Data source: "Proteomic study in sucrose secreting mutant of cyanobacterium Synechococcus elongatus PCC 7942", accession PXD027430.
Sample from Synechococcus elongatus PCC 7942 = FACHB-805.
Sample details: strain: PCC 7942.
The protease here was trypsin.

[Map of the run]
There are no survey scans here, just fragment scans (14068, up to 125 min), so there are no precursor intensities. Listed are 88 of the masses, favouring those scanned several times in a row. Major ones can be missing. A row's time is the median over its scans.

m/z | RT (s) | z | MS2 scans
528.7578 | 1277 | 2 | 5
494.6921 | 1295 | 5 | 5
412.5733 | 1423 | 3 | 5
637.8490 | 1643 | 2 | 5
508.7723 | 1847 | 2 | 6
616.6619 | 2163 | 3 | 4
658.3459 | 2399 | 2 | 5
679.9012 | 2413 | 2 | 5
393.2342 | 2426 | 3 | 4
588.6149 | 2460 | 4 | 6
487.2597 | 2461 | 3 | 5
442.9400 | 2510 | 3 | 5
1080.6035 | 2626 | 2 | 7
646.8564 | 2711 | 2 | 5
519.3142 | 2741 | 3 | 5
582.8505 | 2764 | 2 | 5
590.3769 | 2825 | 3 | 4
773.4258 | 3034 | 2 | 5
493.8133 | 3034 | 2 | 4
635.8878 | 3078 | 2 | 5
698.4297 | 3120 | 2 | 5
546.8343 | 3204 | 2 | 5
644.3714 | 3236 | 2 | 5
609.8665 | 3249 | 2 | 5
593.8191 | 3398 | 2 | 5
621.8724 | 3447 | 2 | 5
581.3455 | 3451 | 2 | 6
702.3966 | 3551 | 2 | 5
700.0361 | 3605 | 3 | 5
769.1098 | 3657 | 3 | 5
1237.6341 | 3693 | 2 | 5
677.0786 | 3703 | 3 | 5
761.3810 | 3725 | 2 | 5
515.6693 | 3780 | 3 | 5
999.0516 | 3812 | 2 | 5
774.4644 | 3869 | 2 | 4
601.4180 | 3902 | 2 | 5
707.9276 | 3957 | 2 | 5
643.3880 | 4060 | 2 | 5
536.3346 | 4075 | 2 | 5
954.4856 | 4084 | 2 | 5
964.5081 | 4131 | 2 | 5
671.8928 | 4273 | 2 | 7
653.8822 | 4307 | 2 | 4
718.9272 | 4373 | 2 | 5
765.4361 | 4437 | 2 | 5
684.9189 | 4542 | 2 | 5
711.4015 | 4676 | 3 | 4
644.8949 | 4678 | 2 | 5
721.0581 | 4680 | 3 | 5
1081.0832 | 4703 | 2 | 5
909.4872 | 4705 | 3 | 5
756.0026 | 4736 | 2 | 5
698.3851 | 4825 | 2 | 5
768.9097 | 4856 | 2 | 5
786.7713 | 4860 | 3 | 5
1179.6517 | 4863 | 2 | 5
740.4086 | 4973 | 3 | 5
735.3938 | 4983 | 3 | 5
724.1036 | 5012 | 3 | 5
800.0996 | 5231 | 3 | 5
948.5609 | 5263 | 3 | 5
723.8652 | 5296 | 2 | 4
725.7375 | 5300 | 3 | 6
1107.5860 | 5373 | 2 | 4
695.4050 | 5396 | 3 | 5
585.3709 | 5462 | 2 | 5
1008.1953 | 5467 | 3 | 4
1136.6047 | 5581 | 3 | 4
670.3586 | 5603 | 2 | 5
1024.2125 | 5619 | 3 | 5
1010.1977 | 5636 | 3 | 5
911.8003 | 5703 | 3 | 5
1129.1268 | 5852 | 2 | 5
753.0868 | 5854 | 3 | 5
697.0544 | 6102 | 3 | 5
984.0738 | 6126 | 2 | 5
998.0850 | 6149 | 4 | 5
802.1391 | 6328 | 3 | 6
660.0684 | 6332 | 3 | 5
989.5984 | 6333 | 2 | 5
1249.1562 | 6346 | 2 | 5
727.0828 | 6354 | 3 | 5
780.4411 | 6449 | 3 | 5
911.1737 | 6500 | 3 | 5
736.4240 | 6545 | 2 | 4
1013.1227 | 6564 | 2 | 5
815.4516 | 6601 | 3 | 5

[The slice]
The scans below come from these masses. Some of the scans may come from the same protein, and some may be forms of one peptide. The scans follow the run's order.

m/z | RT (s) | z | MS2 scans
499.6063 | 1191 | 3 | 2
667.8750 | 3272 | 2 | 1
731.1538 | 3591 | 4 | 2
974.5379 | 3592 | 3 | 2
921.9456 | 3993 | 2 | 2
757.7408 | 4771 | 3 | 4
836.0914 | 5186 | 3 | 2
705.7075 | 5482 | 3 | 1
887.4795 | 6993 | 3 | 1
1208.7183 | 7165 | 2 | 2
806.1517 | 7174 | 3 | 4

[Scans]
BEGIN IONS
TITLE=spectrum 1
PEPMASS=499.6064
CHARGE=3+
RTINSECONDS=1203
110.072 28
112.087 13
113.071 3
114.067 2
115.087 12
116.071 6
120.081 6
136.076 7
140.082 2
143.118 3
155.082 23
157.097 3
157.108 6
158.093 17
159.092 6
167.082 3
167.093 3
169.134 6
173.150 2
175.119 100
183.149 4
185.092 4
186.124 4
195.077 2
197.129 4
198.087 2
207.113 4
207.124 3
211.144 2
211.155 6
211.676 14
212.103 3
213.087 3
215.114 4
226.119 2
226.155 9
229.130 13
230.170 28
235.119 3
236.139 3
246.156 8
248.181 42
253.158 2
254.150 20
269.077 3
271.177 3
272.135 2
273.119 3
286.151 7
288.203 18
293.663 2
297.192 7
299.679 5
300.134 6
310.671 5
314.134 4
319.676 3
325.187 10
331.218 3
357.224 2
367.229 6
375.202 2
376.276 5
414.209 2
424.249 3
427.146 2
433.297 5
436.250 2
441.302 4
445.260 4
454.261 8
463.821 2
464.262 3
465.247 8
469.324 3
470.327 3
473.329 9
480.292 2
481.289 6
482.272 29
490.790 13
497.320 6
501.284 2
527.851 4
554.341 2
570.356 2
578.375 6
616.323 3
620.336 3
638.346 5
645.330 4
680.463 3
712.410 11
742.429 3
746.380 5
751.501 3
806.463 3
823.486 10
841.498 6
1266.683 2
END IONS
Fragment annotation: y1 at 175.12; y2 at 288.20; y5 at 645.33; y6 at 746.38; b1 at 367.23; b2 at 454.26; b4 at 638.35; b4^2 at 319.68; y1-18 at 157.11; y1-17 at 158.09; y2-17 at 271.18; b2-18 at 436.25; b4-18 at 620.34; b4-18^2 at 310.67; immonium H at 110.07; immonium R-17 at 112.09; tag ion at 230.17
Assignment: [TMT6plex]-HSPSLTNQDLR
Confidence: 99%
Lower-ranked matches: none in contention

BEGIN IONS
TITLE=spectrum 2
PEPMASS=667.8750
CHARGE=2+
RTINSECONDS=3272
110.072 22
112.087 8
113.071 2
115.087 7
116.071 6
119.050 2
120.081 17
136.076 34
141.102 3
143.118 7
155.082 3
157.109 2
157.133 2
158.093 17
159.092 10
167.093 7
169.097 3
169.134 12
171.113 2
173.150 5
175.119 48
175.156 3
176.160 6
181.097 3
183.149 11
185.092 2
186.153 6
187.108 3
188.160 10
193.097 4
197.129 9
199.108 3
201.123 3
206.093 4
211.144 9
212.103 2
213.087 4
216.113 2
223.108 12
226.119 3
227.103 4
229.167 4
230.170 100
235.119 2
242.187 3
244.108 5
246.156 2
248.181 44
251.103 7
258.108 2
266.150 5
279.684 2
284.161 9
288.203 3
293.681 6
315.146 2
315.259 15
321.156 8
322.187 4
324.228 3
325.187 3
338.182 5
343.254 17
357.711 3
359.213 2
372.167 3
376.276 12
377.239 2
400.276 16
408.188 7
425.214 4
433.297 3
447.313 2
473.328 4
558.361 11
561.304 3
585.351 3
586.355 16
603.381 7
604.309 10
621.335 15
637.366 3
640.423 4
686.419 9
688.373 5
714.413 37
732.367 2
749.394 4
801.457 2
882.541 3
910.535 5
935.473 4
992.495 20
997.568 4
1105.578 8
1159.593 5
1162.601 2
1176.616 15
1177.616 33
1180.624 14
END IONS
Fragment annotation: y1 at 175.12; y2 at 338.18; y3 at 425.21; y5 at 621.34; y6 at 749.39; y7 at 935.47; y8 at 992.50; b1 at 343.25; b2 at 400.28; b3 at 586.36; b4 at 714.41; b6 at 910.54; b7 at 997.57; y1-18 at 157.11; y1-17 at 158.09; y2-17 at 321.16; y3-17 at 408.19; y5-17 at 604.31; y6-17 at 732.37; a1 at 315.26; a3 at 558.36; a4 at 686.42; a6 at 882.54; internal PVS-18 at 266.15; internal PVS at 284.16; internal QPV at 325.19; internal GWQ at 372.17; immonium R-17 at 112.09; immonium Y at 136.08; immonium W at 159.09; tag ion at 230.17
Assignment: [TMT6plex]-LGWQPVSYR
Confidence: 99%
Lower-ranked matches: none in contention

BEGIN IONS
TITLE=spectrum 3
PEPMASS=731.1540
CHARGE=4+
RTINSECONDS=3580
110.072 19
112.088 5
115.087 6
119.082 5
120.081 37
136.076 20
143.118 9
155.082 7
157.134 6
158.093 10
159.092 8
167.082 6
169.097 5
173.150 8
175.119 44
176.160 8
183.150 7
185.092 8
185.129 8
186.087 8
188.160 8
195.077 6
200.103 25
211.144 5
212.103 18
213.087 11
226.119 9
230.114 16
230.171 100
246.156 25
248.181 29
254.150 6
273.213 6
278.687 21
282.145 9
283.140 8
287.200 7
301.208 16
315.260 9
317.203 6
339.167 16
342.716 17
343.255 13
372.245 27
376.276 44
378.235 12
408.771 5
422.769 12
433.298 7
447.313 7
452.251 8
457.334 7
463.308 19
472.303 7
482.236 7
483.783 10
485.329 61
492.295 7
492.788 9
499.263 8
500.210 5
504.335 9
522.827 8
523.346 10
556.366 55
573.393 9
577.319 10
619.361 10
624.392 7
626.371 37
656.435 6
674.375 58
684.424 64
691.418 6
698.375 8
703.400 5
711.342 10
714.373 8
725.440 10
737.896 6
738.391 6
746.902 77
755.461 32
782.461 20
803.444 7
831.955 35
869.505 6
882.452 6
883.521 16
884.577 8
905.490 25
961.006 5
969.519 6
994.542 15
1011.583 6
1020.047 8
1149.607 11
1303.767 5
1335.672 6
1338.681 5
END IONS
Fragment annotation: y1 at 376.28; y2 at 523.35; y3 at 624.39; y5 at 782.46; y7 at 994.54; y11^2 at 698.38; y12^2 at 746.90; y13^2 at 803.44; y14^2 at 831.96; y15^2 at 905.49; y16^2 at 969.52; y17^2 at 1020.05; b1 at 301.21; b2 at 372.25; b3 at 485.33; b4 at 556.37; b5 at 684.42; b6 at 755.46; b7 at 883.52; b21^2 at 1149.61; y12-18^2 at 737.90; y12-17^2 at 738.39; y16-17^2 at 961.01; a1 at 273.21; a3 at 457.33; internal AI-28 at 157.13; internal PS-18 at 167.08; internal LP-28 at 183.15; internal PS at 185.09; internal AI at 185.13; internal AQ at 200.10; internal LP at 211.14; internal QT-18 at 212.10; internal PD at 213.09; internal QT at 230.11; internal PSTGR at 499.26; immonium R-17 at 112.09; immonium F at 120.08; tag ion at 230.17
Assignment: [TMT6plex]-AAIAQAQTQFGLPSTGRPDSATFK[TMT6plex]
Confidence: 99%
Lower-ranked matches: none in contention

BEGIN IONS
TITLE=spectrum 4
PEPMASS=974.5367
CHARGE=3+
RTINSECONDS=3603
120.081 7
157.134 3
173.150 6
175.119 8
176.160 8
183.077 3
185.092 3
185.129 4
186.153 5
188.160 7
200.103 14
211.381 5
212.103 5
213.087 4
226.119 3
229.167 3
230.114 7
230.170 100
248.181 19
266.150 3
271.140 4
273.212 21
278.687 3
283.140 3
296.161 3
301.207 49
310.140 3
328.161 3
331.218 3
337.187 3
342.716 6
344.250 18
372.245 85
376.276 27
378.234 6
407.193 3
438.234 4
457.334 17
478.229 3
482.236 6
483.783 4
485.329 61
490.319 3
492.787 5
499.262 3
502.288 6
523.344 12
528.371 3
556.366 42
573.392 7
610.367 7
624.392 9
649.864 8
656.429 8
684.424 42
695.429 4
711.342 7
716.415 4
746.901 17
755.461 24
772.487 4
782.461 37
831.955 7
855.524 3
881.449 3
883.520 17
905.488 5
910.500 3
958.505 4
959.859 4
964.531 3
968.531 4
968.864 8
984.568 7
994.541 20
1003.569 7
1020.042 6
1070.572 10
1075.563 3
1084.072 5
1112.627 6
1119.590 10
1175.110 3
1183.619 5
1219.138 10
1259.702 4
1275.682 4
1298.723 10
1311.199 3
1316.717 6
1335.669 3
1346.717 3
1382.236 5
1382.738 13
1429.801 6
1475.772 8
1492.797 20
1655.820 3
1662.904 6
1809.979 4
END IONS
Same neutral mass as scan 3, in a different charge state and at about the same time. The peaks in common include scan 3's y2, y3, y5, y7, y12^2, y14^2, y15^2 and y17^2.
Fragment annotation: y1 at 376.28; y2 at 523.34; y3 at 624.39; y4 at 695.43; y5 at 782.46; y7 at 994.54; y12 at 1492.80; y12^2 at 746.90; y14 at 1662.90; y14^2 at 831.96; y15 at 1809.98; y15^2 at 905.49; y17^2 at 1020.04; y18^2 at 1084.07; y19^2 at 1119.59; y20^2 at 1183.62; y21^2 at 1219.14; y22^2 at 1275.68; y23^2 at 1311.20; b1 at 301.21; b2 at 372.25; b3 at 485.33; b4 at 556.37; b5 at 684.42; b6 at 755.46; b7 at 883.52; b8 at 984.57; b9 at 1112.63; b10 at 1259.70; b11 at 1316.72; b12 at 1429.80; b17^2 at 964.53; b19^2 at 1070.57; y12-17 at 1475.77; y18-17^2 at 1075.56; y20-17^2 at 1175.11; a1 at 273.21; a2 at 344.25; a3 at 457.33; a4 at 528.37; a5 at 656.43; a7 at 855.52; p-18^3 at 968.53; p-17^3 at 968.86; internal AI-28 at 157.13; internal PS at 185.09; internal AI at 185.13; internal AQ at 200.10; internal QT-18 at 212.10; internal PD at 213.09; internal QT at 230.11; internal AQA at 271.14; internal QAQ at 328.16; internal SATF at 407.19; internal PSTGR at 499.26; immonium F at 120.08; tag ion at 230.17
Assignment: [TMT6plex]-AAIAQAQTQFGLPSTGRPDSATFK[TMT6plex]
Confidence: 99%
Lower-ranked matches: none in contention

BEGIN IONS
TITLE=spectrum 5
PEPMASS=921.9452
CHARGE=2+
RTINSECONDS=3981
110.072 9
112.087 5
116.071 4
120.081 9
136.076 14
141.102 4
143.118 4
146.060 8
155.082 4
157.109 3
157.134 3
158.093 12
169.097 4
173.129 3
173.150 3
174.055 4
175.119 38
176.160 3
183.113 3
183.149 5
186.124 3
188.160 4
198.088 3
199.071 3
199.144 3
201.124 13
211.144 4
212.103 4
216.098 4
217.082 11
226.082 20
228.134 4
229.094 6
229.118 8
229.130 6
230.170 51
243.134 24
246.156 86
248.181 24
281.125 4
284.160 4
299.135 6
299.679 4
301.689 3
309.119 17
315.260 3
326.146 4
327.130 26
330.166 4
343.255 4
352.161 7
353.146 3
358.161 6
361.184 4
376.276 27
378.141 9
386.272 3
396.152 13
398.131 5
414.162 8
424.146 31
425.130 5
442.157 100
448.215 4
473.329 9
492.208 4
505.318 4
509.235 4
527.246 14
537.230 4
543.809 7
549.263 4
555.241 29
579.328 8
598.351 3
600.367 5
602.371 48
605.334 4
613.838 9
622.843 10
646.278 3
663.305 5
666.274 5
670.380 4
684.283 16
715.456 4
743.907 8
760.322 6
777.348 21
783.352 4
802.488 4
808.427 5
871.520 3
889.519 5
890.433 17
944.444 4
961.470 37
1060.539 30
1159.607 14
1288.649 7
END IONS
Fragment annotation: nothing assigned
Assignment: not identified

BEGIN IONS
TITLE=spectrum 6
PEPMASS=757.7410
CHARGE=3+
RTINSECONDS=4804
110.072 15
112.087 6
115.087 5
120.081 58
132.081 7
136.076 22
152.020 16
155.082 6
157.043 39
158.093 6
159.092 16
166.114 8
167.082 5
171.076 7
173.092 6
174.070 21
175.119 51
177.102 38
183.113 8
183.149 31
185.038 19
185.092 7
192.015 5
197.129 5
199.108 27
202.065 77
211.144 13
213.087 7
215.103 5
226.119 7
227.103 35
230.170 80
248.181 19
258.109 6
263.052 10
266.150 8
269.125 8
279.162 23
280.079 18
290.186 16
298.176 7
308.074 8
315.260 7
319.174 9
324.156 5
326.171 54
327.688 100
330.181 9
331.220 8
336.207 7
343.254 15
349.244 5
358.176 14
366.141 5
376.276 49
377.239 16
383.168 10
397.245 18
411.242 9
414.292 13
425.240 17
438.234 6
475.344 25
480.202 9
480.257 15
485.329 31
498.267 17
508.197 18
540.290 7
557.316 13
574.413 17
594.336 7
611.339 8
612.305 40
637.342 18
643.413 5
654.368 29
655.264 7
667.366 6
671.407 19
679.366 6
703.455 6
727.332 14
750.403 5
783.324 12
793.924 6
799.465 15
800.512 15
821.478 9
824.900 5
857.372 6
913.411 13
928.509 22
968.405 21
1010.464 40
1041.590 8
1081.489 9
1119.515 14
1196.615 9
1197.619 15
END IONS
Fragment annotation: y1 at 175.12; y2 at 331.22; y2^2 at 166.11; y4 at 557.32; y4^2 at 279.16; y5 at 654.37; y5^2 at 327.69; b1 at 343.25; b2 at 414.29; b3 at 485.33; b4 at 671.41; b5 at 799.47; b6 at 928.51; b7 at 1041.59; y1-17 at 158.09; y4-17 at 540.29; y5-17 at 637.34; y5-17^2 at 319.17; a1 at 315.26; a4 at 643.41; internal PPE at 324.16; internal PPER at 480.26; immonium R-17 at 112.09; immonium F at 120.08; immonium W at 159.09; tag ion at 230.17
Assignment: [TMT6plex]-LAAWQELTAAAFDPPERR
Confidence: 99%
Lower-ranked matches: none in contention

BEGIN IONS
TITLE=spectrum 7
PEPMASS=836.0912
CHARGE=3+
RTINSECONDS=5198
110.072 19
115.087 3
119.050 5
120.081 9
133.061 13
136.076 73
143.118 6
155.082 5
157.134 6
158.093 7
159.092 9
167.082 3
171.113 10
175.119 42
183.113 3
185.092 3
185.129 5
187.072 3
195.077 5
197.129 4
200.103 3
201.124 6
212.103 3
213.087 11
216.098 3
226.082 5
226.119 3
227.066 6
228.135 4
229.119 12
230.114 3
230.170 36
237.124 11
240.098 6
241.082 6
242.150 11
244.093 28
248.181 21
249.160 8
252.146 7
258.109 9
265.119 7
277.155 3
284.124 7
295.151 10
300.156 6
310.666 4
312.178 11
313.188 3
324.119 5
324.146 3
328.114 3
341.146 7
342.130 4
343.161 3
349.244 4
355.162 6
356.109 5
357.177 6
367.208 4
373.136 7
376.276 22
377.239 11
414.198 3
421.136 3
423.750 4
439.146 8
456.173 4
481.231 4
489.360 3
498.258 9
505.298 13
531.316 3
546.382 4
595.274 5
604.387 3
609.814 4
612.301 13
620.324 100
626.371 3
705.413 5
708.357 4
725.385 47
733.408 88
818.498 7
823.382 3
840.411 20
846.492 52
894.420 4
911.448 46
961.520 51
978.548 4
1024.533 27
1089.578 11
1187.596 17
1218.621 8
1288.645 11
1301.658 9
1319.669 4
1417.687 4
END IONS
Fragment annotation: y1 at 175.12; y2 at 312.18; y3 at 498.26; y4 at 612.30; y5 at 725.39; y6 at 840.41; y7 at 911.45; y8 at 1024.53; y9 at 1187.60; y10 at 1288.65; y11 at 1417.69; b1 at 377.24; b2 at 505.30; b3 at 620.32; b4 at 733.41; b5 at 846.49; b6 at 961.52; b7 at 1089.58; b8 at 1218.62; b9 at 1319.67; y1-17 at 158.09; y2-17 at 295.15; y3-17 at 481.23; y4-17 at 595.27; y5-17 at 708.36; y6-17 at 823.38; y7-17 at 894.42; b9-18 at 1301.66; a1 at 349.24; a4 at 705.41; a5 at 818.50; internal IA-28 at 157.13; internal IA at 185.13; internal AD at 187.07; internal DL-28 at 201.12; internal QD-28 at 216.10; internal LN at 228.14; internal DL at 229.12; internal QE-28 at 230.11; internal TY-28 at 237.12; internal QE-18 at 240.10; internal QD at 244.09; internal YI-28 at 249.16; internal QE at 258.11; internal TY at 265.12; internal YI at 277.16; internal IAD at 300.16; internal WH at 324.15; internal DLN at 343.16; internal QDL at 357.18; internal DQE at 373.14; internal ADLN at 414.20; immonium H at 110.07; immonium F at 120.08; immonium Y at 136.08; immonium W at 159.09; tag ion at 230.17
Assignment: [TMT6plex]-FQDLIDQETYIADLNWHR
Confidence: 99%
Lower-ranked matches: none in contention

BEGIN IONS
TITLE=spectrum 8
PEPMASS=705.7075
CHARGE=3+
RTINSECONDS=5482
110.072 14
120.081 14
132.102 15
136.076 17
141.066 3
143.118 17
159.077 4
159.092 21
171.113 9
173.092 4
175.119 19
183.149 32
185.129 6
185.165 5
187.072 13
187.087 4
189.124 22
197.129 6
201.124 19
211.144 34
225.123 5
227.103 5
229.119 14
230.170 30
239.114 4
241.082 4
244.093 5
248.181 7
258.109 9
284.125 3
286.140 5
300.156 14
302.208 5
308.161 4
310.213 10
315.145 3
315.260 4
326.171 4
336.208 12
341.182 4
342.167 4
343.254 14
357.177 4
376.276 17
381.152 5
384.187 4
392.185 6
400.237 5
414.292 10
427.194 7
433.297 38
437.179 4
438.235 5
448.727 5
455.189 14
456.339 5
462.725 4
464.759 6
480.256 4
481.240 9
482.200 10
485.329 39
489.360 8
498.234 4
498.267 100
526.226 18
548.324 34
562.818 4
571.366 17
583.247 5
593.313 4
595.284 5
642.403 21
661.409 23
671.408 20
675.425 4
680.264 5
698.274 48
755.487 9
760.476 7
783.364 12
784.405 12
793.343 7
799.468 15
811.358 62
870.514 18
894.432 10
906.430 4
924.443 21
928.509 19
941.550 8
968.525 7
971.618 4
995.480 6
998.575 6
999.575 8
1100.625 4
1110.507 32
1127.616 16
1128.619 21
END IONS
Against scan 6, the neutral mass is about 156.10 Da lighter. Shared peaks include scan 6's b1, b2, b3, b4, b5, b6 and y1. Moved by the same mass: that scan's y5 to 498.27 (y4 here).
Fragment annotation: y1 at 175.12; y4 at 498.27; b1 at 343.25; b2 at 414.29; b3 at 485.33; b4 at 671.41; b5 at 799.47; b6 at 928.51; y3-17 at 384.19; y4-18 at 480.26; y4-17 at 481.24; y5-18 at 595.28; a1 at 315.26; immonium F at 120.08; immonium W at 159.09; tag ion at 230.17
Assignment: [TMT6plex]-LAAWQELTAAAFDPPER
Confidence: 99%
Lower-ranked matches: none in contention

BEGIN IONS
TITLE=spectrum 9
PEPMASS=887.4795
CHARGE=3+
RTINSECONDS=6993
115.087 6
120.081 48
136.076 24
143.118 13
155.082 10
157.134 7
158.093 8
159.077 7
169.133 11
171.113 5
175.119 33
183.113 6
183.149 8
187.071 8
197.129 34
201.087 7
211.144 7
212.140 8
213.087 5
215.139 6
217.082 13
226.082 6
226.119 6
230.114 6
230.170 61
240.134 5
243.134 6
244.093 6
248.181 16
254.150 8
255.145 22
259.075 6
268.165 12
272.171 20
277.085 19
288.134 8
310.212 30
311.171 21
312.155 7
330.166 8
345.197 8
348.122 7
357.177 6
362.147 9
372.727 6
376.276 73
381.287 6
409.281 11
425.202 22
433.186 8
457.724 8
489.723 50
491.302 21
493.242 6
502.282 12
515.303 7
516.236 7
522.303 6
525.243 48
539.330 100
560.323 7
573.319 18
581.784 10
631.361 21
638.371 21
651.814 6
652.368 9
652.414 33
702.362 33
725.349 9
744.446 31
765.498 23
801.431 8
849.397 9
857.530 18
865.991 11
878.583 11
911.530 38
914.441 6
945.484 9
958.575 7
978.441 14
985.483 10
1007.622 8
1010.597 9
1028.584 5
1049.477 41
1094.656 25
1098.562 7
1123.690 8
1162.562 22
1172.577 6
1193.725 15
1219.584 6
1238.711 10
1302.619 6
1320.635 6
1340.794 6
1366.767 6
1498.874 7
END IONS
Fragment annotation: y1 at 175.12; y2 at 272.17; y5 at 539.33; y6 at 652.41; y7 at 765.50; y8 at 878.58; y9 at 1007.62; y10 at 1094.66; y11 at 1193.73; y12 at 1340.79; y14 at 1498.87; b3 at 502.28; b4 at 573.32; b5 at 702.36; b6 at 849.40; b7 at 978.44; b8 at 1049.48; b9 at 1162.56; b10 at 1219.58; b11 at 1320.64; y1-17 at 158.09; y2-17 at 255.15; y5-17 at 522.30; b7-64 at 914.44; b8-64 at 985.48; b9-64 at 1098.56; b11-18 at 1302.62; internal LPG at 268.17; internal SEL-18 at 312.16; internal SEL at 330.17; internal AEM[Oxidation] at 348.12; immonium F at 120.08; tag ion at 230.17
Assignment: [TMT6plex]-GSQAEM[Oxidation]EAIGTFVSELLLPGLPR
Confidence: 99%
Lower-ranked matches: none in contention

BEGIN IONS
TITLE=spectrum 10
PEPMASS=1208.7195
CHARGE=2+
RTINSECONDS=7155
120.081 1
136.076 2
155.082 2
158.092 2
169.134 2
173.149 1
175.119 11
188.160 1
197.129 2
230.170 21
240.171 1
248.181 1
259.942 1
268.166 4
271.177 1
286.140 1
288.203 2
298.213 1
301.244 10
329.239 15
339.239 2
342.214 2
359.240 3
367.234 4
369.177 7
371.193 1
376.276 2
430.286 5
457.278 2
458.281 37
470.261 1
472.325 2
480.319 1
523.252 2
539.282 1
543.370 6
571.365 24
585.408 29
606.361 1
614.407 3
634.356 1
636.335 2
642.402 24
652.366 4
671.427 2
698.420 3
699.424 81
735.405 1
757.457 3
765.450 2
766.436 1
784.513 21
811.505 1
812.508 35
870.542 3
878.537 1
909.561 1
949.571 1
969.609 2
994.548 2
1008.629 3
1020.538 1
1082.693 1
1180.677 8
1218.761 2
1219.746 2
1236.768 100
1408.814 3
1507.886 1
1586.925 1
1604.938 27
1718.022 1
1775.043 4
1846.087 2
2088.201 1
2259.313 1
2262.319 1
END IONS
Fragment annotation: y1 at 175.12; y2 at 288.20; y3 at 359.24; y4 at 472.33; y5 at 585.41; y7 at 757.46; y8 at 870.54; y9 at 969.61; y10 at 1082.69; y12 at 1236.77; y14 at 1408.81; y15 at 1507.89; y16 at 1604.94; y17 at 1718.02; y18 at 1775.04; y19 at 1846.09; y21 at 2088.20; b1 at 329.24; b2 at 458.28; b3 at 571.37; b4 at 642.40; b5 at 699.42; b6 at 812.51; b7 at 909.56; b8 at 1008.63; b10 at 1180.68; y1-17 at 158.09; y2-17 at 271.18; y3-17 at 342.21; y12-18 at 1218.76; y12-17 at 1219.75; y16-18 at 1586.93; a1 at 301.24; a2 at 430.29; a3 at 543.37; a4 at 614.41; a5 at 671.43; a6 at 784.51; internal PG at 155.08; internal PV-28 at 169.13; internal PV at 197.13; internal GIP at 268.17; internal LGD at 286.14; internal LIA at 298.21; internal GIPV at 367.23; internal PVGD at 369.18; internal ELAG at 371.19; internal PGLVL at 480.32; internal PVGDPG at 523.25; tag ion at 230.17
Assignment: [TMT6plex]-VELAGIPVGDPGLVLGDLIALR
Confidence: 99%
Lower-ranked matches: none in contention

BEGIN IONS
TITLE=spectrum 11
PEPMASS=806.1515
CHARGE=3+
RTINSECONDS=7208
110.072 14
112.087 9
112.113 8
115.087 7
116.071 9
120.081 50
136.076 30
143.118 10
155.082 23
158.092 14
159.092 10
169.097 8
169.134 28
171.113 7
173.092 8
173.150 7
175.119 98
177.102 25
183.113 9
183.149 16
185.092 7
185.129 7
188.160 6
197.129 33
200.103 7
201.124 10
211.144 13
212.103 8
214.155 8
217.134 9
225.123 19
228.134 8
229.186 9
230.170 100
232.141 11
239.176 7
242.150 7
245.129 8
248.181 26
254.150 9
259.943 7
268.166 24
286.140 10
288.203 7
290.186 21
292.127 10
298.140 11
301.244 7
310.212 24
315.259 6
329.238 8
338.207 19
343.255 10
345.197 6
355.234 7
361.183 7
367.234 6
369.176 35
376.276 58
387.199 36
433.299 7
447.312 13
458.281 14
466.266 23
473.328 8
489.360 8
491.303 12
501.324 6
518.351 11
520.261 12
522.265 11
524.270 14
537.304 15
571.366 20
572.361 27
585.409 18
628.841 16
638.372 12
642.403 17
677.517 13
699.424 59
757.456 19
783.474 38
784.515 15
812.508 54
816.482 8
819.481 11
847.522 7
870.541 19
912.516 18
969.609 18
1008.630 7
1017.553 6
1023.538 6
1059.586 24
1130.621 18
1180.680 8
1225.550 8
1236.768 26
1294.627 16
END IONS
The same neutral mass as scan 10, in a different charge state. Recurring here: scan 10's b10, y1, y2, y5, y7, y8, y9 and y12.
Fragment annotation: y1 at 175.12; y2 at 288.20; y5 at 585.41; y7 at 757.46; y8 at 870.54; y9 at 969.61; y12 at 1236.77; b1 at 329.24; b2 at 458.28; b3 at 571.37; b4 at 642.40; b5 at 699.42; b6 at 812.51; b8 at 1008.63; b10 at 1180.68; y1-17 at 158.09; a1 at 301.24; a6 at 784.52; internal LAG at 242.15; internal PVG at 254.15; internal GIP at 268.17; internal LGD at 286.14; internal IPV at 310.21; internal LAGI at 355.23; internal GIPV at 367.23; internal PVGD at 369.18; immonium R-17 at 112.09; tag ion at 230.17
Assignment: [TMT6plex]-VELAGIPVGDPGLVLGDLIALR
Confidence: 99%
Lower-ranked matches: none in contention

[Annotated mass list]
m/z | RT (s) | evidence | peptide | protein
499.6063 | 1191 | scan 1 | [TMT6plex]-HSPSLTNQDLR | opcA
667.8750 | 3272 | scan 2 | [TMT6plex]-LGWQPVSYR | opcA
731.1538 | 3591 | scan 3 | [TMT6plex]-AAIAQAQTQFGLPSTGRPDSATFK[TMT6plex] | opcA
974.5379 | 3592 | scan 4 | [TMT6plex]-AAIAQAQTQFGLPSTGRPDSATFK[TMT6plex] | opcA
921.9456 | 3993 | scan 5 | not assigned | -
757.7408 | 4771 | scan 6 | [TMT6plex]-LAAWQELTAAAFDPPERR | opcA
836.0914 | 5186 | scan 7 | [TMT6plex]-FQDLIDQETYIADLNWHR | opcA
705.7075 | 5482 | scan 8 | [TMT6plex]-LAAWQELTAAAFDPPER | opcA
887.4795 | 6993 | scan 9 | [TMT6plex]-GSQAEM[Oxidation]EAIGTFVSELLLPGLPR | opcA
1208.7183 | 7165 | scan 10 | [TMT6plex]-VELAGIPVGDPGLVLGDLIALR | opcA
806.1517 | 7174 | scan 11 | [TMT6plex]-VELAGIPVGDPGLVLGDLIALR | opcA

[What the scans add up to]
- Scans 1, 2, 3, 4, 6, 7, 8, 9, 10 and 11: 8 peptides of Putative OxPP cycle protein OpcA (opcA, Q54709). These scans cover residues 81-104, 115-125, 182-204, 246-281, 313-321 and 344-365 of its 445 residues.